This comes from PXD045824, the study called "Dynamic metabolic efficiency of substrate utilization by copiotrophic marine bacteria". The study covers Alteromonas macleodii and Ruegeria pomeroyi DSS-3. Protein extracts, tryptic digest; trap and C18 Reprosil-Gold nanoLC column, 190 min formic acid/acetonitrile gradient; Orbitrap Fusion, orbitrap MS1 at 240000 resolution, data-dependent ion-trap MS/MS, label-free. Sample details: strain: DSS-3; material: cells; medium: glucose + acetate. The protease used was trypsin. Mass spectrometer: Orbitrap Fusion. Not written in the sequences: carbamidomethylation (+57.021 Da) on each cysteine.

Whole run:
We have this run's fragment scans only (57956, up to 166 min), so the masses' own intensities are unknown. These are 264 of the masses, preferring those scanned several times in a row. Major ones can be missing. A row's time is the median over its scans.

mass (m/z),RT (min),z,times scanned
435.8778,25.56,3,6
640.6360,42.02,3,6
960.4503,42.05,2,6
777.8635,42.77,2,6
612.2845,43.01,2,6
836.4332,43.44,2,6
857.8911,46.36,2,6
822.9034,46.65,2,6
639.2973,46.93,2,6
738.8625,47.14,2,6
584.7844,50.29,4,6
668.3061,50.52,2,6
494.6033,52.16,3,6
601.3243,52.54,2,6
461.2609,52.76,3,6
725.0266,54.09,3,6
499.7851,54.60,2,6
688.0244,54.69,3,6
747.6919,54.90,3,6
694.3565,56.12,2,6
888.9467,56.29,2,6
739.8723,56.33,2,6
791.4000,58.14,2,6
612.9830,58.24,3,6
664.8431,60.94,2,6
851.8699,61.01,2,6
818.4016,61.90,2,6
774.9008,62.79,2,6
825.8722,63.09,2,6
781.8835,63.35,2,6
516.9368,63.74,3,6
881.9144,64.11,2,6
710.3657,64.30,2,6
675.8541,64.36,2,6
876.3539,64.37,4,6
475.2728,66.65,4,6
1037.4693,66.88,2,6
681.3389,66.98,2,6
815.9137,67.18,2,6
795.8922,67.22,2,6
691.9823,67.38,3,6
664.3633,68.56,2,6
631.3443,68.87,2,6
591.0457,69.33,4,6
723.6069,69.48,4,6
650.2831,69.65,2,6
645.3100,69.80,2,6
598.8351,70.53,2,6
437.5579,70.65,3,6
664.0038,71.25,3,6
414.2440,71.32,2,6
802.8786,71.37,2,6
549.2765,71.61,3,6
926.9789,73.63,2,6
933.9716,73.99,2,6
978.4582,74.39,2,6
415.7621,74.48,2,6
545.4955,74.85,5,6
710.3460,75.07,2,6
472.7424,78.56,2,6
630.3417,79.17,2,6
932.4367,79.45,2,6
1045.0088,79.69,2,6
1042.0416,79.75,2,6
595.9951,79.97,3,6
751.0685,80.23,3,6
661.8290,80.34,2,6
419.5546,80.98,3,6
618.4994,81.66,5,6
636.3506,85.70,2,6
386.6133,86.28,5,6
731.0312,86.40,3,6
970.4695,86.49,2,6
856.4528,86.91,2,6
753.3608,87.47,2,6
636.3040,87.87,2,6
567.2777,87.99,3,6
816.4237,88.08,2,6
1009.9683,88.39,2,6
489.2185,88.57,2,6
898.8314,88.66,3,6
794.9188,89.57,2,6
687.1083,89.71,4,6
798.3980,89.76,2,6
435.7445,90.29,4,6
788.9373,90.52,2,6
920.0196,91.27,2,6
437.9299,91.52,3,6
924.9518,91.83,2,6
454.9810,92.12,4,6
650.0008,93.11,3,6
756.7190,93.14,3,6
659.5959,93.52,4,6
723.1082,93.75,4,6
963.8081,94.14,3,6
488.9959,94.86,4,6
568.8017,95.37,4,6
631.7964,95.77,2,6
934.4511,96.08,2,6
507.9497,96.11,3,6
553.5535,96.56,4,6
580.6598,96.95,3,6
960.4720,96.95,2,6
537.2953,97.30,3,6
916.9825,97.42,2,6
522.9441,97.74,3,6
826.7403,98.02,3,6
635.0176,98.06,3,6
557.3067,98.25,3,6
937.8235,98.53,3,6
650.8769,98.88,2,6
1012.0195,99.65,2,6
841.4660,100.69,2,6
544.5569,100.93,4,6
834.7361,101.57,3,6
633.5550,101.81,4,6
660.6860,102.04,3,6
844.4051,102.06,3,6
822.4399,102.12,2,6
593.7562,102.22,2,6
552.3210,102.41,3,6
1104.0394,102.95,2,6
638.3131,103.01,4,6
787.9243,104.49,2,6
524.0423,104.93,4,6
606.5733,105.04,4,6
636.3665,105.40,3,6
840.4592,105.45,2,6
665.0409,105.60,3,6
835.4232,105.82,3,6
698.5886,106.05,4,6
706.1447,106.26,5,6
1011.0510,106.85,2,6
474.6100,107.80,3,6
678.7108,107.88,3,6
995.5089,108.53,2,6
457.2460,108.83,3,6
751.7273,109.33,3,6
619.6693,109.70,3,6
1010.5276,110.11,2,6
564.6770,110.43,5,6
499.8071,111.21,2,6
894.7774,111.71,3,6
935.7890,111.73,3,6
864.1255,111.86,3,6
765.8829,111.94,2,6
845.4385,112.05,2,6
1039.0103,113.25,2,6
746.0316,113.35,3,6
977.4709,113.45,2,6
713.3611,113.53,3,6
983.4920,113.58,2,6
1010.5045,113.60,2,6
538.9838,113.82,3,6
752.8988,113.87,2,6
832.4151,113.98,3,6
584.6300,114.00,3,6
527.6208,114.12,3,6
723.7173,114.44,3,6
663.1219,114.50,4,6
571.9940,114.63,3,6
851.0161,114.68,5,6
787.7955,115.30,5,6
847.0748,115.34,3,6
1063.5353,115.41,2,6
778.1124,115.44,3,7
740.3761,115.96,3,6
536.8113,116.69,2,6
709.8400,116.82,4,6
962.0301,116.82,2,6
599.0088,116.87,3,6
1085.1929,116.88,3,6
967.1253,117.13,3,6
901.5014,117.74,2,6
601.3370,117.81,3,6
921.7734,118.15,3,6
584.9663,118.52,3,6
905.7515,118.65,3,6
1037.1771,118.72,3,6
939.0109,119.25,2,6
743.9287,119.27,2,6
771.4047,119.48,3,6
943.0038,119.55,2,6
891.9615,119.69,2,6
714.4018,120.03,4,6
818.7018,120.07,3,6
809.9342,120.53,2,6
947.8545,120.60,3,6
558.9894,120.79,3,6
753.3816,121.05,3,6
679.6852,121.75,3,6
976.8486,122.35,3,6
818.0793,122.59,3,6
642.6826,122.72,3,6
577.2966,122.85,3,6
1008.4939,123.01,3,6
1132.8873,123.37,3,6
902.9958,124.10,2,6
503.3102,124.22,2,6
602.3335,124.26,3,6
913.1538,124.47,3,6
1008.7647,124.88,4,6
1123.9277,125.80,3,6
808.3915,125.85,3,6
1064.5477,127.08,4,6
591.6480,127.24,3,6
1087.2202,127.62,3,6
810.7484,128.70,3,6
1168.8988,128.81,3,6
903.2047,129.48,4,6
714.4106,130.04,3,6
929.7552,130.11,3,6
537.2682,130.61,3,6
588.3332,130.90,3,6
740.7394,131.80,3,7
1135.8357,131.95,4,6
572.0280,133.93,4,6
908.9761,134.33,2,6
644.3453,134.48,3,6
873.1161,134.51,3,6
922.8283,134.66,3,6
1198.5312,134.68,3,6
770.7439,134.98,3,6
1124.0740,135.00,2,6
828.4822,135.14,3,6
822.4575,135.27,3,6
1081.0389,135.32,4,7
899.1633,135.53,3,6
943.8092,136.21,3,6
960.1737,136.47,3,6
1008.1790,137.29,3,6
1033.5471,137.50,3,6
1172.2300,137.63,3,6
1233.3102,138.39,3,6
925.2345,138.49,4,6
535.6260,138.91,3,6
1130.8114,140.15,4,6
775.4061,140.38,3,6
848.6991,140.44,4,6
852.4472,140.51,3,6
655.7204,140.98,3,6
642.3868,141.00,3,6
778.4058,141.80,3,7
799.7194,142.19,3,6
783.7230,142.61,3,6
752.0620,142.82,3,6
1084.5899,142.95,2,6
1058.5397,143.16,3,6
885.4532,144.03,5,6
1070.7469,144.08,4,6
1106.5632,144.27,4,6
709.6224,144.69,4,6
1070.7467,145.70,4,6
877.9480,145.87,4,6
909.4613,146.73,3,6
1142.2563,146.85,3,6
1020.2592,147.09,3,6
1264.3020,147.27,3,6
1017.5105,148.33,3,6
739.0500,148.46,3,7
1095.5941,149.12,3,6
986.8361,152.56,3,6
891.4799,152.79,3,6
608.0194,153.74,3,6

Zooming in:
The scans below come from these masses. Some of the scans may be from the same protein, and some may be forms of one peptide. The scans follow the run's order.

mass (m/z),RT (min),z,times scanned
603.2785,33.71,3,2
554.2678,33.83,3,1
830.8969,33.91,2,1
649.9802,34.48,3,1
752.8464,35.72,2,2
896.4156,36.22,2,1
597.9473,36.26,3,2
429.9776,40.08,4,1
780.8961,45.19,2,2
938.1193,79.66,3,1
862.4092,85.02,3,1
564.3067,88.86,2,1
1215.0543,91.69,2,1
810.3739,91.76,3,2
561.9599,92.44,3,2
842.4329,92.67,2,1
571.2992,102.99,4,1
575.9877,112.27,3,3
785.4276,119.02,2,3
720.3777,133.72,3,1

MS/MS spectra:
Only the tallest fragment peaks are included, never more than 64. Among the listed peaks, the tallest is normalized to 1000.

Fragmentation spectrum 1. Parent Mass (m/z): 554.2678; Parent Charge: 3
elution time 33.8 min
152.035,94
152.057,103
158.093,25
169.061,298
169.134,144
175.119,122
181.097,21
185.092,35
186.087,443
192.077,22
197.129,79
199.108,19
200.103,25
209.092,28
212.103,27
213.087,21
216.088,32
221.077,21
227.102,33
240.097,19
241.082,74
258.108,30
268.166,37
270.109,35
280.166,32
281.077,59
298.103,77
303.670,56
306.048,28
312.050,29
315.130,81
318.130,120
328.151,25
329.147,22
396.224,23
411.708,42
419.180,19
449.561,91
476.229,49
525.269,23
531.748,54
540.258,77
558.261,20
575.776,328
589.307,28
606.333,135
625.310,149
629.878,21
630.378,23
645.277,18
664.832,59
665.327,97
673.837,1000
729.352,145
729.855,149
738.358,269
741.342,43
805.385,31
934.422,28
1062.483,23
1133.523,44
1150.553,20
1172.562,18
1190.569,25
Likeliest peptide: GQEPVAQETDSTSRR (confidence 99%)
Source protein: MJ0042 family finger-like domain protein (SPO0336, Q5LXB6)
Fragment ions: 158.093 is a2+; 169.061 is b2-NH3+; 169.134 is int. PV-CO; 175.119 is y1+; 186.087 is b2+; 197.129 is int. PV; 199.108 is int. EP-CO; 200.103 is int. AQ; 209.092 is int. EP-H2O; 227.102 is int. EP; 240.097 is int. QE-H2O; 258.108 is int. QE; 268.166 is int. PVA; 298.103 is b3-NH3+; 303.670 is y5++; 315.130 is b3+; 329.147 is int. AQE; 396.224 is int. PVAQ; 411.708 is y7++; 449.561 is y12+++; 476.229 is y8++; 525.269 is int. PVAQE; 531.748 is y9-NH3++; 540.258 is y9++; 575.776 is y10++; 589.307 is y5-NH3+; 606.333 is y5+; 625.310 is y11++; 664.832 is y12-H2O++; 665.327 is y12-NH3++; 673.837 is y12++; 729.352 is y13-H2O++; 729.855 is y13-H2O++ iso1; 738.358 is y13++; 805.385 is y7-NH3+; 934.422 is y8-NH3+; 1062.483 is y9-NH3+; 1133.523 is y10-NH3+; 1150.553 is y10+

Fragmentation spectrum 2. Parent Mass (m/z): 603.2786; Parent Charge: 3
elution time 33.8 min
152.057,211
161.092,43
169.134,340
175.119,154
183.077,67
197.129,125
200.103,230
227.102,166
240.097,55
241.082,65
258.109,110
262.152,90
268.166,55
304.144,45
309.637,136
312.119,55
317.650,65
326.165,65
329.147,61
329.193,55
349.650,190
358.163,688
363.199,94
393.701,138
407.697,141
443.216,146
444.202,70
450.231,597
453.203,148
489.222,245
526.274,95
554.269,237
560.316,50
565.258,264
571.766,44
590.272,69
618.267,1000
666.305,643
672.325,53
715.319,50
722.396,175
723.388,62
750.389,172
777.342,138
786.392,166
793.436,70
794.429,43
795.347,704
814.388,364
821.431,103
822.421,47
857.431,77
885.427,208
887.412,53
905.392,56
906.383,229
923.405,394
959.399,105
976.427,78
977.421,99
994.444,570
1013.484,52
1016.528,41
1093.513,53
Likeliest peptide: M[+15.9949]RGQEPVAQETDSTSR (confidence 99%)
Source protein: MJ0042 family finger-like domain protein (SPO0336, Q5LXB6)
Fragment ions: 169.134 is int. PV-CO; 175.119 is y1+; 197.129 is int. PV; 200.103 is int. AQ; 227.102 is int. EP; 240.097 is int. QE-H2O; 258.109 is int. QE; 262.152 is y2+; 268.166 is int. PVA; 304.144 is b2+; 309.637 is b5++; 329.147 is int. AQE; 349.650 is b6-NH3++; 358.163 is b6++; 363.199 is y3+; 407.697 is b7++; 443.216 is b8++; 450.231 is y4+; 453.203 is y8-H2O++; 489.222 is b4+; 554.269 is y15+++; 565.258 is y5+; 571.766 is b10++; 590.272 is a5+; 618.267 is b5+; 666.305 is y6+; 715.319 is b6+; 750.389 is b7-CH4SO+; 777.342 is y7-H2O+; 786.392 is a7+; 795.347 is y7+; 814.388 is b7+; 821.431 is b8-CH4SO+; 857.431 is a8+; 885.427 is b8+; 905.392 is y8-H2O+; 906.383 is y8-NH3+; 923.405 is y8+; 976.427 is y9-H2O+; 977.421 is y9-NH3+; 994.444 is y9+; 1013.484 is b9+; 1093.513 is y10+

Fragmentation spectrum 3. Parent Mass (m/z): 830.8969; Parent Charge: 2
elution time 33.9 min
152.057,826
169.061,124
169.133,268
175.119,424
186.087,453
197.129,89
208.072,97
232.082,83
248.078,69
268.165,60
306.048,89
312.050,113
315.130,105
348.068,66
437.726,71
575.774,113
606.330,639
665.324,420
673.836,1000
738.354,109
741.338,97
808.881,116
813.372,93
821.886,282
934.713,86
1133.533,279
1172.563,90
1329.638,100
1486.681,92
The same neutral mass as scan 1, in a different charge state and at about the same time. Recurring here: that scan's b2+, b3+, y1+, y5+, y10++, y12++ and y13++.
Likeliest peptide: GQEPVAQETDSTSRR (confidence 90%)
Source protein: MJ0042 family finger-like domain protein (SPO0336, Q5LXB6)
Fragment ions: 169.061 is b2-NH3+; 169.133 is int. PV-CO; 175.119 is y1+; 186.087 is b2+; 197.129 is int. PV; 268.165 is int. PVA; 315.130 is b3+; 575.774 is y10++; 606.330 is y5+; 665.324 is y12-NH3++; 673.836 is y12++; 738.354 is y13++; 821.886 is prec-H2O++; 1133.533 is y10-NH3+; 1329.638 is y12-NH3+; 1486.681 is b14+

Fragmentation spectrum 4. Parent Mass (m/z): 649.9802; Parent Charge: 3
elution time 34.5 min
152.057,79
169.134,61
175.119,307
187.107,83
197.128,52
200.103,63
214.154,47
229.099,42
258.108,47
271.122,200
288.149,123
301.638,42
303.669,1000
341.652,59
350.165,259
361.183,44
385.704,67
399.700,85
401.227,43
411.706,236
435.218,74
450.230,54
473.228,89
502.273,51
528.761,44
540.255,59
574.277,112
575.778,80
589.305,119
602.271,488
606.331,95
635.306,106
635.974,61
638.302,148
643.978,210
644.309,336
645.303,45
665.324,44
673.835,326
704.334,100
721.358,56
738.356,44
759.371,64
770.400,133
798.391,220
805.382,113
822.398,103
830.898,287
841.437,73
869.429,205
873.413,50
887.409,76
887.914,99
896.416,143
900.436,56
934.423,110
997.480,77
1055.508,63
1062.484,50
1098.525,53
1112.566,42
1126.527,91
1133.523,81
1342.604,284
Relative to scan 1, the neutral mass is about 287.14 Da heavier. Recurring here: that scan's y1+, y5+, y5++, y7++, y9++, y10++, y12++ and y13++. Moved by the same mass: that scan's b2+ to 473.228 (b4+ here), b3+ to 602.271 (b5+ here).
Likeliest peptide: MRGQEPVAQETDSTSRR (confidence 99%)
Source protein: MJ0042 family finger-like domain protein (SPO0336, Q5LXB6)
Fragment ions: 169.134 is int. PV-CO; 175.119 is y1+; 197.128 is int. PV; 200.103 is int. AQ; 258.108 is int. QE; 271.122 is b2-NH3+; 288.149 is b2+; 301.638 is b5++; 303.669 is y5++; 341.652 is b6-NH3++; 350.165 is b6++; 361.183 is y6++; 399.700 is b7++; 401.227 is y3-NH3+; 411.706 is y7++; 435.218 is b8++; 473.228 is b4+; 502.273 is y4-NH3+; 540.255 is y9++; 574.277 is a5+; 575.778 is y10++; 589.305 is y5-NH3+; 602.271 is b5+; 606.331 is y5+; 643.978 is prec-H2O+++; 644.309 is prec-NH3+++; 665.324 is y12-NH3++; 673.835 is y12++; 704.334 is y6-NH3+; 721.358 is y6+; 738.356 is y13++; 770.400 is a7+; 798.391 is b7+; 805.382 is y7-NH3+; 822.398 is y7+; 830.898 is y15++; 841.437 is a8+; 869.429 is b8+; 887.409 is b16++; 887.914 is b16++ iso1; 900.436 is y16-NH3++; 934.423 is y8-NH3+; 997.480 is b9+; 1062.484 is y9-NH3+; 1126.527 is b10+; 1133.523 is y10-NH3+; 1342.604 is b12+

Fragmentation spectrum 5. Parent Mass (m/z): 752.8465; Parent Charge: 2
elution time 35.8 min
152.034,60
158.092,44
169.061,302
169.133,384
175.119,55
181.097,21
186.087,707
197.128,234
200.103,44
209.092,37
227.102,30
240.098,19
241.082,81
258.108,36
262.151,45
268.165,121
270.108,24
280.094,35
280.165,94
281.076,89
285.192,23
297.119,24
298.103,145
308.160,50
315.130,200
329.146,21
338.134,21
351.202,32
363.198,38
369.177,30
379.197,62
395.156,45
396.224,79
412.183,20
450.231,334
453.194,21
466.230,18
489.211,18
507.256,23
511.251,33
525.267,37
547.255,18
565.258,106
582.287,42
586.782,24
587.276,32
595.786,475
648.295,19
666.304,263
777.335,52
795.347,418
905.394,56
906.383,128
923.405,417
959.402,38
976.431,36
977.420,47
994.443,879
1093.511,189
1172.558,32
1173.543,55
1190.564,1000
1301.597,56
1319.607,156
Relative to scan 3, the neutral mass is about 156.10 Da lighter. The peaks in common include that scan's b2+, b3+ and y1+. Moved by the same mass, divided by the ion's charge: that scan's y5+ to 450.231 (y4+ here), y12++ to 595.786 (y11++ here).
Likeliest peptide: GQEPVAQETDSTSR (confidence 99%)
Source protein: MJ0042 family finger-like domain protein (SPO0336, Q5LXB6)
Fragment ions: 158.092 is a2+; 169.061 is b2-NH3+; 169.133 is int. PV-CO; 175.119 is y1+; 186.087 is b2+; 197.128 is int. PV; 200.103 is int. AQ; 209.092 is int. EP-H2O; 227.102 is int. EP; 240.098 is int. QE-H2O; 258.108 is int. QE; 262.151 is y2+; 268.165 is int. PVA; 297.119 is b3-H2O+; 298.103 is b3-NH3+; 315.130 is b3+; 329.146 is int. AQE; 363.198 is y3+; 395.156 is b4-NH3+; 396.224 is int. PVAQ; 412.183 is b4+; 450.231 is y4+; 489.211 is y9-NH3++; 511.251 is b5+; 525.267 is int. PVAQE; 547.255 is y10++; 565.258 is y5+; 582.287 is b6+; 586.782 is y11-H2O++; 587.276 is y11-NH3++; 595.786 is y11++; 648.295 is y6-H2O+; 666.304 is y6+; 777.335 is y7-H2O+; 795.347 is y7+; 905.394 is y8-H2O+; 906.383 is y8-NH3+; 923.405 is y8+; 976.431 is y9-H2O+; 977.420 is y9-NH3+; 994.443 is y9+; 1093.511 is y10+; 1172.558 is y11-H2O+; 1173.543 is y11-NH3+; 1190.564 is y11+; 1301.597 is y12-H2O+; 1319.607 is y12+

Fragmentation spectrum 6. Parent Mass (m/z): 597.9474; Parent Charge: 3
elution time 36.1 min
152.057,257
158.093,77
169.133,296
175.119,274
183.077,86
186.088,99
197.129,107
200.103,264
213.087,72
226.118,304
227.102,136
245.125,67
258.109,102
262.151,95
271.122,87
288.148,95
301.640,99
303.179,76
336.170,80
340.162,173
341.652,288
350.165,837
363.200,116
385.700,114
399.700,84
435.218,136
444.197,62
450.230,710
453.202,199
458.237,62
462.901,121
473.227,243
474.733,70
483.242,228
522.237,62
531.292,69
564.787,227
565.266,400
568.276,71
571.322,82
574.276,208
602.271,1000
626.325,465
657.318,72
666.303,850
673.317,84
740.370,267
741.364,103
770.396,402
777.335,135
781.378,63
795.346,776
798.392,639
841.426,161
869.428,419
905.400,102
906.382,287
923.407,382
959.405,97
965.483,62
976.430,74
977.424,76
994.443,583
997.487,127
Compared with scan 2, this peptide measures about 15.99 Da lighter. Recurring here: scan 2's y1+, y2+, y3+, y4+, y6+, y7+, y8+ and y9+. Shifted by that mass, divided by the ion's charge: scan 2's b2+ to 288.148, b4+ to 473.227, b5+ to 602.271, b5++ to 301.640, b6++ to 350.165.
Likeliest peptide: MRGQEPVAQETDSTSR (confidence 99%)
Source protein: MJ0042 family finger-like domain protein (SPO0336, Q5LXB6)
Fragment ions: 158.093 is y1-NH3+; 169.133 is int. PV-CO; 175.119 is y1+; 186.088 is int. GQ; 197.129 is int. PV; 200.103 is int. AQ; 227.102 is int. EP; 245.125 is y2-NH3+; 258.109 is int. QE; 262.151 is y2+; 271.122 is b2-NH3+; 288.148 is b2+; 301.640 is b5++; 341.652 is b6-NH3++; 350.165 is b6++; 363.200 is y3+; 399.700 is b7++; 435.218 is b8++; 450.230 is y4+; 453.202 is y8-H2O++; 473.227 is b4+; 574.276 is a5+; 602.271 is b5+; 666.303 is y6+; 770.396 is a7+; 777.335 is y7-H2O+; 795.346 is y7+; 798.392 is b7+; 869.428 is b8+; 905.400 is y8-H2O+; 906.382 is y8-NH3+; 923.407 is y8+; 976.430 is y9-H2O+; 977.424 is y9-NH3+; 994.443 is y9+; 997.487 is b9+

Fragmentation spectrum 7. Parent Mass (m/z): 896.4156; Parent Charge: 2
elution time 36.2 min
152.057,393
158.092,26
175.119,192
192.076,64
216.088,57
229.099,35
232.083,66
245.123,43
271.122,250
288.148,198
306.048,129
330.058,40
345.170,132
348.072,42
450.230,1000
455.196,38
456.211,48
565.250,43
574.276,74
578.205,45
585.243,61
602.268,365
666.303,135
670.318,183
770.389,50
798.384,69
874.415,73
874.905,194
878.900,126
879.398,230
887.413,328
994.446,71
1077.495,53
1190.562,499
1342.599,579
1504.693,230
Same neutral mass as scan 6, in a different charge state and at about the same time. The peaks in common include that scan's b2+, b5+, b7+, y1+, y4+, y6+ and y9+.
Likeliest peptide: MRGQEPVAQETDSTSR (confidence 99%)
Source protein: MJ0042 family finger-like domain protein (SPO0336, Q5LXB6)
Fragment ions: 158.092 is y1-NH3+; 175.119 is y1+; 245.123 is y2-NH3+; 271.122 is b2-NH3+; 288.148 is b2+; 345.170 is b3+; 450.230 is y4+; 565.250 is y5+; 574.276 is a5+; 585.243 is b5-NH3+; 602.268 is b5+; 666.303 is y6+; 798.384 is b7+; 887.413 is prec-H2O++; 994.446 is y9+; 1190.562 is y11+; 1342.599 is b12+; 1504.693 is y14+

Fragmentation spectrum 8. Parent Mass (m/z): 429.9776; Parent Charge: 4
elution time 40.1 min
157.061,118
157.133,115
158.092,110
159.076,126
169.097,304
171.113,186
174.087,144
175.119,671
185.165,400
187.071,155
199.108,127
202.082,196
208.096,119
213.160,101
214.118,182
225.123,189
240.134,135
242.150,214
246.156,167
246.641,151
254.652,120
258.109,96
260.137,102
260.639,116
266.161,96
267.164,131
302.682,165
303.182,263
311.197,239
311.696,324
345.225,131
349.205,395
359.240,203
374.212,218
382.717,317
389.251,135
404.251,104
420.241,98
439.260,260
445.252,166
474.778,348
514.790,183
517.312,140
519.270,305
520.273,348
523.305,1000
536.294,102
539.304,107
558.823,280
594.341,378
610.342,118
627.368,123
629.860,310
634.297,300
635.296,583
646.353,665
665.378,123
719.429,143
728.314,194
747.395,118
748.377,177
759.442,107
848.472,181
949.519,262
Likeliest peptide: NSDAAAAAPAIHAGPARR (confidence 99%)
Source protein: MJ0042 family finger-like domain protein (SPO0336, Q5LXB6)
Fragment ions: 158.092 is y1-NH3+; 174.087 is a2+; 175.119 is y1+; 202.082 is b2+; 214.118 is int. AAA; 240.134 is int. AAP; 258.109 is int. DAA; 349.205 is y10+++; 382.717 is y7++; 420.241 is y13+++; 439.260 is y8++; 474.778 is y9++; 514.790 is y10-NH3++; 523.305 is y10++; 539.304 is y5-NH3+; 558.823 is y11++; 594.341 is y12++; 610.342 is y6-NH3+; 627.368 is y6+; 629.860 is y13++; 665.378 is y14++; 747.395 is y7-NH3+

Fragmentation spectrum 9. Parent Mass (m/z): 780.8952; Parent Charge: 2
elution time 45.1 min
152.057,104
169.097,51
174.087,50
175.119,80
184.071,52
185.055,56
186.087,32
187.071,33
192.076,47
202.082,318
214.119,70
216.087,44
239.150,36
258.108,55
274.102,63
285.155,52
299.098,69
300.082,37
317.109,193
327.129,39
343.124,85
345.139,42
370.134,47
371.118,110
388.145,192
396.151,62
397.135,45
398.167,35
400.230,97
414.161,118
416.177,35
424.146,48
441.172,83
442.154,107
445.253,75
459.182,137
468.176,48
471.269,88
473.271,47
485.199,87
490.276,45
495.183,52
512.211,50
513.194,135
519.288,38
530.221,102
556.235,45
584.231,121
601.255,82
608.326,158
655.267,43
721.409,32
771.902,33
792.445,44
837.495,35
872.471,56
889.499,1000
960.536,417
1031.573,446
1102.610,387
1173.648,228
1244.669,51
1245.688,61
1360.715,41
Compared with scan 8, the neutral mass is about 156.11 Da lighter. The peaks in common include that scan's b2+ and y1+. Moved by the same mass, divided by the ion's charge: scan 8's y6+ to 471.269 (y5+ here), y10++ to 445.253 (y9++ here).
Likeliest peptide: NSDAAAAAPAIHAGPAR (confidence 99%)
Source protein: MJ0042 family finger-like domain protein (SPO0336, Q5LXB6)
Fragment ions: 169.097 is int. AP; 174.087 is a2+; 175.119 is y1+; 184.071 is b2-H2O+; 185.055 is b2-NH3+; 187.071 is int. DA; 202.082 is b2+; 214.119 is int. AAA; 258.108 is int. DAA; 274.102 is int. SDA; 285.155 is int. AAAA; 299.098 is b3-H2O+; 300.082 is b3-NH3+; 317.109 is b3+; 345.139 is int. SDAA; 370.134 is b4-H2O+; 371.118 is b4-NH3+; 388.145 is b4+; 400.230 is y4+; 441.172 is b5-H2O+; 442.154 is b5-NH3+; 445.253 is y9++; 459.182 is b5+; 471.269 is y5+; 490.276 is int. PAIHA; 512.211 is b6-H2O+; 513.194 is b6-NH3+; 530.221 is b6+; 584.231 is b7-NH3+; 601.255 is b7+; 608.326 is y6+; 655.267 is b8-NH3+; 721.409 is y7+; 792.445 is y8+; 872.471 is y9-NH3+; 889.499 is y9+; 960.536 is y10+; 1031.573 is y11+; 1102.610 is y12+; 1173.648 is y13+

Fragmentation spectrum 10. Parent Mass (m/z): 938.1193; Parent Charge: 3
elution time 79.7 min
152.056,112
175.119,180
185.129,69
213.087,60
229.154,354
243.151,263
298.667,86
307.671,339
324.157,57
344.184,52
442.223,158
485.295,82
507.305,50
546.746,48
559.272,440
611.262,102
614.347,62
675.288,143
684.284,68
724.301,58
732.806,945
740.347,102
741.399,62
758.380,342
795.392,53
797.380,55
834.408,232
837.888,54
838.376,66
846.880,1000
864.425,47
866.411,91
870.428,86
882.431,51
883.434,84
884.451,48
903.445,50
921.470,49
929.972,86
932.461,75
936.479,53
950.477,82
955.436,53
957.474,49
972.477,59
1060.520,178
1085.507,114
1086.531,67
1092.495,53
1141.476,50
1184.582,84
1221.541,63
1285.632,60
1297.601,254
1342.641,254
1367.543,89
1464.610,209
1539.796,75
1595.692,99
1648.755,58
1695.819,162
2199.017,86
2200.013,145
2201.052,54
Likeliest peptide: AREAEALESQPDLGLDAYPGDEPGRR (confidence 90%)
Source protein: MJ0042 family finger-like domain protein (SPO0336, Q5LXB6)
Fragment ions: 175.119 is y1+; 243.151 is y4++; 298.667 is y5-H2O++; 307.671 is y5++; 442.223 is y8++; 485.295 is y4+; 559.272 is y10++; 758.380 is y14++; 864.425 is y16++; 866.411 is y8-NH3+; 870.428 is b8+; 883.434 is y8+; 957.474 is b9+; 1297.601 is b12+; 1695.819 is b16+; 2199.017 is b21+; 2200.013 is b21+ iso1

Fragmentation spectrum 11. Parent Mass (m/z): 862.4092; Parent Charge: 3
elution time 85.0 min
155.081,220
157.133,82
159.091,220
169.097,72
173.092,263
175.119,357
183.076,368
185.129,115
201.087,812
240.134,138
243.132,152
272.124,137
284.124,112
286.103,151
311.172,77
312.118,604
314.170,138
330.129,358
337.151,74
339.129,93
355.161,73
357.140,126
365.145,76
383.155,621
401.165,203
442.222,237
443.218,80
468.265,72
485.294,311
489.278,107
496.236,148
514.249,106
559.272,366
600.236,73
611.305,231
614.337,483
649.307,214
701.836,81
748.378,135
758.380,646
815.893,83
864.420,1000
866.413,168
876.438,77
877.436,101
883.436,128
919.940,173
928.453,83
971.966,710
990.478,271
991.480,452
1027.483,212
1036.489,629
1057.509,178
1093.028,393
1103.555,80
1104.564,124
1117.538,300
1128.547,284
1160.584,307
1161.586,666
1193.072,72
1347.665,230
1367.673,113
Compared with scan 10, the neutral mass is about 227.13 Da lighter. Recurring here: scan 10's y1+, y4+, y8+, y8++, y10++, y14++ and y16++.
Likeliest peptide: EAEALESQPDLGLDAYPGDEPGRR (confidence 99%)
Source protein: MJ0042 family finger-like domain protein (SPO0336, Q5LXB6)
Fragment ions: 155.081 is int. PG; 157.133 is int. AL-CO; 173.092 is a2+; 175.119 is y1+; 183.076 is b2-H2O+; 185.129 is int. AL; 201.087 is b2+; 243.132 is int. LE; 272.124 is int. AEA; 284.124 is int. EPG; 312.118 is b3-H2O+; 314.170 is int. EAL; 330.129 is b3+; 383.155 is b4-H2O+; 401.165 is b4+; 442.222 is y8++; 468.265 is y4-NH3+; 485.294 is y4+; 496.236 is b5-H2O+; 514.249 is b5+; 559.272 is y10++; 611.305 is int. PDLGLD; 614.337 is y5+; 701.836 is y13++; 758.380 is y14++; 815.893 is y15++; 864.420 is y16++; 866.413 is y8-NH3+; 883.436 is y8+; 919.940 is y17-NH3++; 928.453 is y17++; 971.966 is y18++; 1027.483 is y19-H2O++; 1036.489 is y19++; 1093.028 is y20++; 1117.538 is y10+; 1128.547 is y21++; 1193.072 is y22++
Likely co-fragmented peptide: ESSAWGINQVCGSGLR/2 at m/z 860.91, with 489.278 is y5+; 649.307 is y6+; 748.378 is y7+; 876.438 is y8+; 990.478 is y9+; 1103.555 is y10+; 1160.584 is y11+

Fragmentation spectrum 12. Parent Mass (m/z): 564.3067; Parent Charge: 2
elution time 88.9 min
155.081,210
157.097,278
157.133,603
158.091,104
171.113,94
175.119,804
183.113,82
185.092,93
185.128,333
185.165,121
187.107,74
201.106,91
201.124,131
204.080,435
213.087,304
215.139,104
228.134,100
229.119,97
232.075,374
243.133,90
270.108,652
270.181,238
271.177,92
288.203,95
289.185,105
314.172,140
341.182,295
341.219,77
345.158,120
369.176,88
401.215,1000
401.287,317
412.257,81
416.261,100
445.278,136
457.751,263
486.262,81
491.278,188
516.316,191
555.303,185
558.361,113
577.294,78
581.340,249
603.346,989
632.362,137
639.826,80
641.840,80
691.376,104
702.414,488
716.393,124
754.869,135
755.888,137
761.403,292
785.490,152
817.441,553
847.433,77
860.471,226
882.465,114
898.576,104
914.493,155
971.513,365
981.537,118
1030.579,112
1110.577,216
Likeliest peptide: GVGPDVSDILR (confidence 99%)
Source protein: MJ0042 family finger-like domain protein (SPO0336, Q5LXB6)
Fragment ions: 157.097 is b2+; 158.091 is y1-NH3+; 175.119 is y1+; 270.108 is int. GPD; 271.177 is y2-NH3+; 288.203 is y2+; 369.176 is int. VGPD; 401.287 is y3+; 457.751 is y8++; 486.262 is y9++; 516.316 is y4+; 555.303 is prec-H2O++; 603.346 is y5+; 702.414 is y6+; 817.441 is y7+; 914.493 is y8+; 971.513 is y9+

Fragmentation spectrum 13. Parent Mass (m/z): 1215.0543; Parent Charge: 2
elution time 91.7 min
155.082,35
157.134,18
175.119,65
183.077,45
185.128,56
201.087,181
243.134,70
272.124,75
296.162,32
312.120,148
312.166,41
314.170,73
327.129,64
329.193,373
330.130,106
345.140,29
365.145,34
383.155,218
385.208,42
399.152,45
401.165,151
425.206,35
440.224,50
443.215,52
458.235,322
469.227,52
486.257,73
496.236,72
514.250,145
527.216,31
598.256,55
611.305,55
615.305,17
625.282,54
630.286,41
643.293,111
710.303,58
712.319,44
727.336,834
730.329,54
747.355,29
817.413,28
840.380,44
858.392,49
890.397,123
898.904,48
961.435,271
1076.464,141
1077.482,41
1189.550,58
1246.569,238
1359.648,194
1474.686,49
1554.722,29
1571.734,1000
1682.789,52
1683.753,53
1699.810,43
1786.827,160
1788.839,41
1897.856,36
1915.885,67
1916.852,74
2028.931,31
Compared with scan 11, the neutral mass is about 156.11 Da lighter. Shared peaks include scan 11's b2+, b3+, b4+, b5+ and y1+. Moved by the same mass: scan 11's y5+ to 458.235 (y4+ here), y8+ to 727.336 (y7+ here), y10+ to 961.435 (y9+ here).
Likeliest peptide: EAEALESQPDLGLDAYPGDEPGR (confidence 99%)
Source protein: MJ0042 family finger-like domain protein (SPO0336, Q5LXB6)
Fragment ions: 155.082 is int. PG; 157.134 is int. AL-CO; 175.119 is y1+; 183.077 is b2-H2O+; 185.128 is int. AL; 201.087 is b2+; 243.134 is int. LE; 272.124 is int. AEA; 296.162 is int. EAL-H2O; 312.120 is b3-H2O+; 312.166 is y3-NH3+; 314.170 is int. EAL; 327.129 is int. ESQ-H2O; 329.193 is y3+; 330.130 is b3+; 345.140 is int. ESQ; 383.155 is b4-H2O+; 385.208 is int. AEAL; 399.152 is int. PGDE; 401.165 is b4+; 440.224 is y4-H2O+; 443.215 is int. EALE; 458.235 is y4+; 486.257 is a5+; 496.236 is b5-H2O+; 514.250 is b5+; 611.305 is int. PDLGLD; 625.282 is b6-H2O+; 630.286 is y6+; 643.293 is b6+; 710.303 is y7-NH3+; 712.319 is b7-H2O+; 727.336 is y7+; 730.329 is b7+; 840.380 is b8-H2O+; 858.392 is b8+; 890.397 is y8+; 961.435 is y9+; 1076.464 is y10+; 1189.550 is y11+; 1246.569 is y12+; 1359.648 is y13+; 1474.686 is y14+; 1554.722 is y15-NH3+; 1571.734 is y15+; 1699.810 is y16+; 1786.827 is y17+; 1897.856 is y18-H2O+; 1915.885 is y18+; 2028.931 is y19+

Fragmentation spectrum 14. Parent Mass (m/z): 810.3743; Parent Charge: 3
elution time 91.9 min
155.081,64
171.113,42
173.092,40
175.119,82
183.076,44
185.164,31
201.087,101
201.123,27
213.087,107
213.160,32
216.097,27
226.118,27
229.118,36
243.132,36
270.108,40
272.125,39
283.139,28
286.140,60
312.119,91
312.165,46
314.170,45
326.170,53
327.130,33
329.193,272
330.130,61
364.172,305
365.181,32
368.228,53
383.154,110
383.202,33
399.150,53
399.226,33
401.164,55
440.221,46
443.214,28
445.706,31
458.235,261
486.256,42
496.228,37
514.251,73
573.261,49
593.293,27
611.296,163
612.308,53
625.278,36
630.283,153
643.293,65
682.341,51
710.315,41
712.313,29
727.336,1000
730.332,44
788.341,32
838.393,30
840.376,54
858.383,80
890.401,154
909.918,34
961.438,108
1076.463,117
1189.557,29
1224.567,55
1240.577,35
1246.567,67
The same neutral mass as scan 13, in a different charge state and at about the same time. Recurring here: scan 13's y4+, y6+, y7+, y8+, y9+, y10+, y11+ and y12+.
Likeliest peptide: EAEALESQPDLGLDAYPGDEPGR (confidence 99%)
Source protein: MJ0042 family finger-like domain protein (SPO0336, Q5LXB6)
Fragment ions: 155.081 is int. PG; 171.113 is int. LG; 173.092 is a2+; 175.119 is y1+; 183.076 is b2-H2O+; 201.087 is b2+; 201.123 is int. DL-CO; 213.087 is int. PD; 216.097 is int. SQ; 226.118 is int. QP; 229.118 is int. DL; 243.132 is int. LE; 270.108 is int. PGD; 272.125 is int. AEA; 286.140 is int. DLG; 312.119 is b3-H2O+; 312.165 is y3-NH3+; 314.170 is int. EAL; 326.170 is int. PDL; 329.193 is y3+; 330.130 is b3+; 364.172 is y7++; 383.154 is b4-H2O+; 399.150 is int. PGDE; 399.226 is int. DLGL; 401.164 is b4+; 440.221 is y4-H2O+; 443.214 is int. EALE; 445.706 is y8++; 458.235 is y4+; 486.256 is a5+; 514.251 is b5+; 573.261 is y5+; 625.278 is b6-H2O+; 630.283 is y6+; 643.293 is b6+; 710.315 is y7-NH3+; 712.313 is b7-H2O+; 727.336 is y7+; 730.332 is b7+; 840.376 is b8-H2O+; 858.383 is b8+; 890.401 is y8+; 961.438 is y9+; 1076.463 is y10+; 1189.557 is y11+; 1240.577 is b12+; 1246.567 is y12+

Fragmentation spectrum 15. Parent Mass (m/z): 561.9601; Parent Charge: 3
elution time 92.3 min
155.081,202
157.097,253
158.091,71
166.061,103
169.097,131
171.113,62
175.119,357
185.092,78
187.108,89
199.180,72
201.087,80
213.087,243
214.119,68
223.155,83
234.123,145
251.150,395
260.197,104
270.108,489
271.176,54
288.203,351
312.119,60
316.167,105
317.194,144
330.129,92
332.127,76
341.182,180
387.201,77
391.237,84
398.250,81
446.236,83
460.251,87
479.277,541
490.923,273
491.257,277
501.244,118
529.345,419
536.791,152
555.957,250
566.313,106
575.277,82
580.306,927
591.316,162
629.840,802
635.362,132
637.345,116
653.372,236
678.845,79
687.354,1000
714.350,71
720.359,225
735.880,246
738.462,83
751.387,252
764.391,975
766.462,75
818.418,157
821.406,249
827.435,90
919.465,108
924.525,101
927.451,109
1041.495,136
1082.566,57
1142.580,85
Relative to scan 12, this peptide measures about 556.26 Da heavier. Recurring here: that scan's b2+ and y1+. Shifted by that mass, divided by the ion's charge: that scan's y8++ to 735.880 (y13++ here), y9++ to 764.391 (y14++ here).
Likeliest peptide: GVGPDVSDILREEAAR (confidence 99%)
Source protein: MJ0042 family finger-like domain protein (SPO0336, Q5LXB6)
Fragment ions: 155.081 is int. GP; 157.097 is b2+; 158.091 is y1-NH3+; 169.097 is int. VS-H2O; 175.119 is y1+; 185.092 is int. PD-CO; 187.108 is int. VS; 201.087 is int. EA; 213.087 is int. PD; 214.119 is b3+; 270.108 is int. GPD; 312.119 is int. EEA-H2O; 317.194 is y3+; 330.129 is int. EEA; 446.236 is y4+; 479.277 is y8++; 490.923 is y13+++; 491.257 is y13+++ iso1; 536.791 is y9++; 555.957 is prec-H2O+++; 575.277 is y5+; 580.306 is y10++; 629.840 is y11++; 678.845 is y12-NH3++; 687.354 is y12++; 714.350 is y6-NH3+; 735.880 is y13++; 764.391 is y14++; 827.435 is y7-NH3+; 1142.580 is y10-NH3+
Likely co-fragmented peptide: LHPAFANLTEAEMIK/3 at m/z 562.30, with 251.150 is b2+; 260.197 is y2+; 391.237 is y3+; 591.316 is y5+; 637.345 is b6+; 720.359 is y6+; 751.387 is b7+; 821.406 is y7+

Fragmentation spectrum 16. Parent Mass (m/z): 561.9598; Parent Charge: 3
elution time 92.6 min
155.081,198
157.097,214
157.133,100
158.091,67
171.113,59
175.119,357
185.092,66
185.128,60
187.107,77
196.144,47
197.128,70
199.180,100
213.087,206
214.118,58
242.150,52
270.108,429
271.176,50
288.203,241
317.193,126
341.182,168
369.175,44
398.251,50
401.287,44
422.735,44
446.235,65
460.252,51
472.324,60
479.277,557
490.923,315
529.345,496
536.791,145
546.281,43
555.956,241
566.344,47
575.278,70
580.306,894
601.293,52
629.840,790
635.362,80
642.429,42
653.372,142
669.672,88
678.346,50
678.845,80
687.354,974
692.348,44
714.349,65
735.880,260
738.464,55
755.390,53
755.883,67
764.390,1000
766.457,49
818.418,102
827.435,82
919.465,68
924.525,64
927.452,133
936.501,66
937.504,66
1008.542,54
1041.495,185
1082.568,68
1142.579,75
The same precursor as scan 15 and at about the same time. Shared peaks include scan 15's y8++, y9++, y10++, y11++, y12++, y13++, y13+++ and y14++.
Likeliest peptide: GVGPDVSDILREEAAR (confidence 99%)
Source protein: MJ0042 family finger-like domain protein (SPO0336, Q5LXB6)
Fragment ions: 155.081 is int. GP; 157.097 is b2+; 158.091 is y1-NH3+; 175.119 is y1+; 185.092 is int. PD-CO; 187.107 is int. VS; 213.087 is int. PD; 214.118 is b3+; 270.108 is int. GPD; 317.193 is y3+; 369.175 is int. VGPD; 422.735 is y7++; 446.235 is y4+; 479.277 is y8++; 490.923 is y13+++; 536.791 is y9++; 555.956 is prec-H2O+++; 575.278 is y5+; 580.306 is y10++; 629.840 is y11++; 678.346 is y12-H2O++; 678.845 is y12-NH3++; 687.354 is y12++; 714.349 is y6-NH3+; 735.880 is y13++; 755.883 is y14-NH3++; 764.390 is y14++; 827.435 is y7-NH3+; 1142.579 is y10-NH3+
Likely co-fragmented peptide: LLDRGEAGDNIGALLR/3 at m/z 561.64, with 288.203 is y2+; 401.287 is y3+; 472.324 is y4+; 529.345 is y5+; 642.429 is y6+; 927.452 is b9+; 1041.495 is b10+

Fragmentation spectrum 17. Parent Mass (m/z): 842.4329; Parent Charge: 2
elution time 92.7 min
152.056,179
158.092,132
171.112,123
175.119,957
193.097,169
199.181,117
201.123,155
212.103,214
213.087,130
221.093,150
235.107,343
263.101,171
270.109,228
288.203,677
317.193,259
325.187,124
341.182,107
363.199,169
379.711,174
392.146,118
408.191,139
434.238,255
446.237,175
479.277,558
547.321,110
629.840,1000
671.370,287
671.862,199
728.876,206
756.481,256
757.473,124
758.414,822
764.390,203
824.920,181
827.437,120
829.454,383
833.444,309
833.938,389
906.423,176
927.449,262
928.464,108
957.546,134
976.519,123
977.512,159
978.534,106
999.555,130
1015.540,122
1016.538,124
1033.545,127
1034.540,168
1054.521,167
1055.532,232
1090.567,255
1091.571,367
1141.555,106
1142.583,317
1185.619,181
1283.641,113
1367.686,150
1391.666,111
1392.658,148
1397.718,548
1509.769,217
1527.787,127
The same neutral mass as scan 16, at another charge and at about the same time. Recurring here: scan 16's y1+, y3+, y4+, y8++, y11++ and y14++.
Likeliest peptide: GVGPDVSDILREEAAR (confidence 90%)
Source protein: MJ0042 family finger-like domain protein (SPO0336, Q5LXB6)
Fragment ions: 158.092 is y1-NH3+; 175.119 is y1+; 270.109 is int. GPD; 317.193 is y3+; 408.191 is b5-H2O+; 446.237 is y4+; 479.277 is y8++; 629.840 is y11++; 764.390 is y14++; 827.437 is y7-NH3+; 957.546 is y8+; 1091.571 is b11-H2O+; 1142.583 is y10-NH3+; 1367.686 is b13+; 1509.769 is b15+; 1527.787 is y14+

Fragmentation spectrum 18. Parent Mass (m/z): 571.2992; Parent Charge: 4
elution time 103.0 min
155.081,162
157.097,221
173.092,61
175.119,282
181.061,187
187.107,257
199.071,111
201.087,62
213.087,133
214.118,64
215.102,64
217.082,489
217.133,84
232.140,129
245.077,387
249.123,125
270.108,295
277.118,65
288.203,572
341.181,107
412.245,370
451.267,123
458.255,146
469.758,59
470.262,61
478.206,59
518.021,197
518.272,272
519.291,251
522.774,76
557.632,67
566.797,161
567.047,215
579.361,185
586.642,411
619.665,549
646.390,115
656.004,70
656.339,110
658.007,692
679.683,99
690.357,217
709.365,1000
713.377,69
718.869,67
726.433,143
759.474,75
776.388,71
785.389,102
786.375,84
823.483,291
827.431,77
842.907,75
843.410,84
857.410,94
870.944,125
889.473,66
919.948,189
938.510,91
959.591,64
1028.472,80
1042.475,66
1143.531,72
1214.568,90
Against scan 15, the neutral mass is about 598.31 Da heavier. Recurring here: that scan's b2+, b3+ and y1+. Shifted by that mass, divided by the ion's charge: scan 15's y13+++ to 690.357 (y18+++ here).
Likeliest peptide: GVGPDVSDILREEAAREAELR (confidence 99%)
Source protein: MJ0042 family finger-like domain protein (SPO0336, Q5LXB6)
Fragment ions: 155.081 is int. GP; 157.097 is b2+; 173.092 is int. EA-CO; 175.119 is y1+; 187.107 is int. VS; 201.087 is int. EA; 213.087 is int. PD; 214.118 is b3+; 215.102 is int. DV; 270.108 is int. GPD; 288.203 is y2+; 458.255 is y8++; 518.021 is y18++++; 518.272 is y18++++ iso1; 519.291 is y13+++; 522.774 is y9++; 557.632 is y14+++; 566.797 is prec-H2O++++; 567.047 is prec-NH3++++; 586.642 is y15+++; 619.665 is y16+++; 656.339 is y11-H2O++; 658.007 is y17+++; 690.357 is y18+++; 709.365 is y19+++; 713.377 is y12-NH3++; 827.431 is y7-NH3+; 870.944 is y15-NH3++
Likely co-fragmented peptide: DEATGERLDNLEDPFKLYR/4 at m/z 571.03, with 245.077 is b2+; 451.267 is y3+; 579.361 is y4+; 726.433 is y5+; 823.483 is y6+; 938.510 is y7+; 1214.568 is b11+

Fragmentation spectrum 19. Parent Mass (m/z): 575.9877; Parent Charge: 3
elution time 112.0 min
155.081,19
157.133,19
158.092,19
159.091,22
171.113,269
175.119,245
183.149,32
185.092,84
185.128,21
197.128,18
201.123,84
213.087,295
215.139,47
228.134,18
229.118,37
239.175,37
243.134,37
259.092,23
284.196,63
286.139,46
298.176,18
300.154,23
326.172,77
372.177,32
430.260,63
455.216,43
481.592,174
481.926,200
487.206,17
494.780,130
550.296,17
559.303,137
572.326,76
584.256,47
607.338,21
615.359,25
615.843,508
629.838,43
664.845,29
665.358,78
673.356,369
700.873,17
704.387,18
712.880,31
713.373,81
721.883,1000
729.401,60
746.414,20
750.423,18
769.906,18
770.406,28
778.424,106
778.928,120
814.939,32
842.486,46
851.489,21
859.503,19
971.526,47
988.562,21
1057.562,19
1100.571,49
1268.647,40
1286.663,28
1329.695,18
Likeliest peptide: no confident match

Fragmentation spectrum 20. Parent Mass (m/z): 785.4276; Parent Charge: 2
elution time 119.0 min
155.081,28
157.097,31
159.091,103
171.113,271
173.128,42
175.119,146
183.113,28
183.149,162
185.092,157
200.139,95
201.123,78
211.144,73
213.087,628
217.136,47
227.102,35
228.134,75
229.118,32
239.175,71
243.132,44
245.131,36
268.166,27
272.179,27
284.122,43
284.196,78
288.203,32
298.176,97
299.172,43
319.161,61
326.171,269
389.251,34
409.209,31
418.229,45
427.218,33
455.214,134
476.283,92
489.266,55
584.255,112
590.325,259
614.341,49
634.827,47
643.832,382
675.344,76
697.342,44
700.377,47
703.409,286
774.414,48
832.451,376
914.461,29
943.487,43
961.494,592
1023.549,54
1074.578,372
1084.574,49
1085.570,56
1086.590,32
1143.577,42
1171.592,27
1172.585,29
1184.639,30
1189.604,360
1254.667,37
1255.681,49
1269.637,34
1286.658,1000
Likeliest peptide: GLLPDIEEINSTLR (confidence 99%)
Source protein: MJ0042 family finger-like domain protein (SPO0336, Q5LXB6)
Fragment ions: 171.113 is b2+; 175.119 is y1+; 183.149 is int. LP-CO; 185.092 is int. PD-CO; 200.139 is int. IN-CO; 201.123 is int. DI-CO; 211.144 is int. LP; 213.087 is int. PD; 228.134 is int. IN; 229.118 is int. DI; 243.132 is int. IE; 284.196 is b3+; 288.203 is y2+; 326.171 is int. LPD; 389.251 is y3+; 455.214 is int. PDIE; 476.283 is y4+; 584.255 is int. PDIEE; 590.325 is y5+; 634.827 is y11-H2O++; 643.832 is y11++; 697.342 is int. PDIEEI; 700.377 is y12++; 703.409 is y6+; 832.451 is y7+; 943.487 is y8-H2O+; 961.494 is y8+; 1074.578 is y9+; 1171.592 is y10-H2O+; 1172.585 is y10-NH3+; 1189.604 is y10+; 1269.637 is y11-NH3+; 1286.658 is y11+

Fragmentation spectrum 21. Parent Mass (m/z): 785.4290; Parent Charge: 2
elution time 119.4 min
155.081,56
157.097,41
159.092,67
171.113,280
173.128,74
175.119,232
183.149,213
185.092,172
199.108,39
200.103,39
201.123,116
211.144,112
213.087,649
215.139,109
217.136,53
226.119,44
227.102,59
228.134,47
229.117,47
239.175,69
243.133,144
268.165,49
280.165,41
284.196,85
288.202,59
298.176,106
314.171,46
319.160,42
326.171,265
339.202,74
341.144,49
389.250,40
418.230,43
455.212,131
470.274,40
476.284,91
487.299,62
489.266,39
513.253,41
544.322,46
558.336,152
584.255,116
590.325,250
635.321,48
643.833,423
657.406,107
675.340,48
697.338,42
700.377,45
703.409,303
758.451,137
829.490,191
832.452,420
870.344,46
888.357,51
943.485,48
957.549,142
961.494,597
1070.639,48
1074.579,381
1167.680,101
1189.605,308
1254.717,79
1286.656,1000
Same precursor as scan 20 and at about the same time. The peaks in common include that scan's y6+, y7+, y8+, y9+, y10+, y11+, y11++ and y12++.
Likeliest peptide: GLLPDIEEINSTLR (confidence 99%)
Source protein: MJ0042 family finger-like domain protein (SPO0336, Q5LXB6)
Fragment ions: 171.113 is b2+; 175.119 is y1+; 183.149 is int. LP-CO; 185.092 is int. PD-CO; 201.123 is int. DI-CO; 211.144 is int. LP; 213.087 is int. PD; 215.139 is int. TL; 228.134 is int. IN; 229.117 is int. DI; 243.133 is int. IE; 284.196 is b3+; 288.202 is y2+; 326.171 is int. LPD; 389.250 is y3+; 455.212 is int. PDIE; 476.284 is y4+; 584.255 is int. PDIEE; 590.325 is y5+; 635.321 is y11-NH3++; 643.833 is y11++; 697.338 is int. PDIEEI; 700.377 is y12++; 703.409 is y6+; 832.452 is y7+; 943.485 is y8-H2O+; 961.494 is y8+; 1074.579 is y9+; 1189.605 is y10+; 1286.656 is y11+

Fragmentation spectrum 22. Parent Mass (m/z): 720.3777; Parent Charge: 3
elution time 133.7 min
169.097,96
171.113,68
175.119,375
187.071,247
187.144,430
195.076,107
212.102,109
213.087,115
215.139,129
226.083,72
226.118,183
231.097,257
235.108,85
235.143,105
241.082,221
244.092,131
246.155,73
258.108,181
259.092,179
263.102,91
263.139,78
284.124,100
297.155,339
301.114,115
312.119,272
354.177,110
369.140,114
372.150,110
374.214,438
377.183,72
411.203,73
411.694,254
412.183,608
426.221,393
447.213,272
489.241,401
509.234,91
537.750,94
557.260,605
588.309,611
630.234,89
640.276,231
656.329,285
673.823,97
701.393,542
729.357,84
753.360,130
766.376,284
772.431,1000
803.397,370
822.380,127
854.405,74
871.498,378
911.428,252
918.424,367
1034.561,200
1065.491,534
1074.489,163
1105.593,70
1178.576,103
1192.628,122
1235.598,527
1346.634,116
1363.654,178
Likeliest peptide: TLPQADPMLSAYVALVDQAR (confidence 99%)
Source protein: MJ0042 family finger-like domain protein (SPO0336, Q5LXB6)
Fragment ions: 175.119 is y1+; 187.144 is a2+; 215.139 is b2+; 246.155 is y2+; 284.124 is int. ADP; 297.155 is int. PQA; 374.214 is y3+; 412.183 is int. PQAD; 489.241 is y4+; 509.234 is int. PQADP; 588.309 is y5+; 640.276 is int. PQADPM; 701.393 is y6+; 772.431 is y7+; 854.405 is b8+; 871.498 is y8+; 1034.561 is y9+; 1105.593 is y10+; 1192.628 is y11+
Likely co-fragmented peptide: EEAGENPAQGLFDFVMGGHR/3 at m/z 721.00, with 259.092 is b2+; 426.221 is y4+; 557.260 is y5+; 630.234 is b6+; 656.329 is y6+; 803.397 is y7+; 918.424 is y8+; 1065.491 is y9+; 1178.576 is y10+; 1235.598 is y11+; 1363.654 is y12+

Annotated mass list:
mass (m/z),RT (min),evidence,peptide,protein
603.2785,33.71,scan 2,M[+15.9949]RGQEPVAQETDSTSR,MJ0042 family finger-like domain protein (Q5LXB6)
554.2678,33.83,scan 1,GQEPVAQETDSTSRR,MJ0042 family finger-like domain protein (Q5LXB6)
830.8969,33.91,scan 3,GQEPVAQETDSTSRR,MJ0042 family finger-like domain protein (Q5LXB6)
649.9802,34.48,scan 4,MRGQEPVAQETDSTSRR,MJ0042 family finger-like domain protein (Q5LXB6)
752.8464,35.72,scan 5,GQEPVAQETDSTSR,MJ0042 family finger-like domain protein (Q5LXB6)
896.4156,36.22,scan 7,MRGQEPVAQETDSTSR,MJ0042 family finger-like domain protein (Q5LXB6)
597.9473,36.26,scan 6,MRGQEPVAQETDSTSR,MJ0042 family finger-like domain protein (Q5LXB6)
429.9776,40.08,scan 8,NSDAAAAAPAIHAGPARR,MJ0042 family finger-like domain protein (Q5LXB6)
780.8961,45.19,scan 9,NSDAAAAAPAIHAGPAR,MJ0042 family finger-like domain protein (Q5LXB6)
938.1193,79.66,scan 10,AREAEALESQPDLGLDAYPGDEPGRR,MJ0042 family finger-like domain protein (Q5LXB6)
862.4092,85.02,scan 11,EAEALESQPDLGLDAYPGDEPGRR,MJ0042 family finger-like domain protein (Q5LXB6)
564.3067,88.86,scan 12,GVGPDVSDILR,MJ0042 family finger-like domain protein (Q5LXB6)
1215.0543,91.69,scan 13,EAEALESQPDLGLDAYPGDEPGR,MJ0042 family finger-like domain protein (Q5LXB6)
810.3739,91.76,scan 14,EAEALESQPDLGLDAYPGDEPGR,MJ0042 family finger-like domain protein (Q5LXB6)
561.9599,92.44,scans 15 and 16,GVGPDVSDILREEAAR,MJ0042 family finger-like domain protein (Q5LXB6)
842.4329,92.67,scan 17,GVGPDVSDILREEAAR,MJ0042 family finger-like domain protein (Q5LXB6)
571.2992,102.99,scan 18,GVGPDVSDILREEAAREAELR,MJ0042 family finger-like domain protein (Q5LXB6)
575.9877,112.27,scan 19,unlabelled,-
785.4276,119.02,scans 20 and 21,GLLPDIEEINSTLR,MJ0042 family finger-like domain protein (Q5LXB6)
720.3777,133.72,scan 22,TLPQADPMLSAYVALVDQAR,MJ0042 family finger-like domain protein (Q5LXB6)

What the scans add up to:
- Scans 1, 2, 3, 4, 5, 6, 7, 8, 9, 10, 11, 12, 13, 14, 15, 16, 17, 18, 20, 21 and 22: 14 peptides of MJ0042 family finger-like domain protein (SPO0336, Q5LXB6). These scans cover residues 109-155, 166-214 and 247-266 of its 279 residues.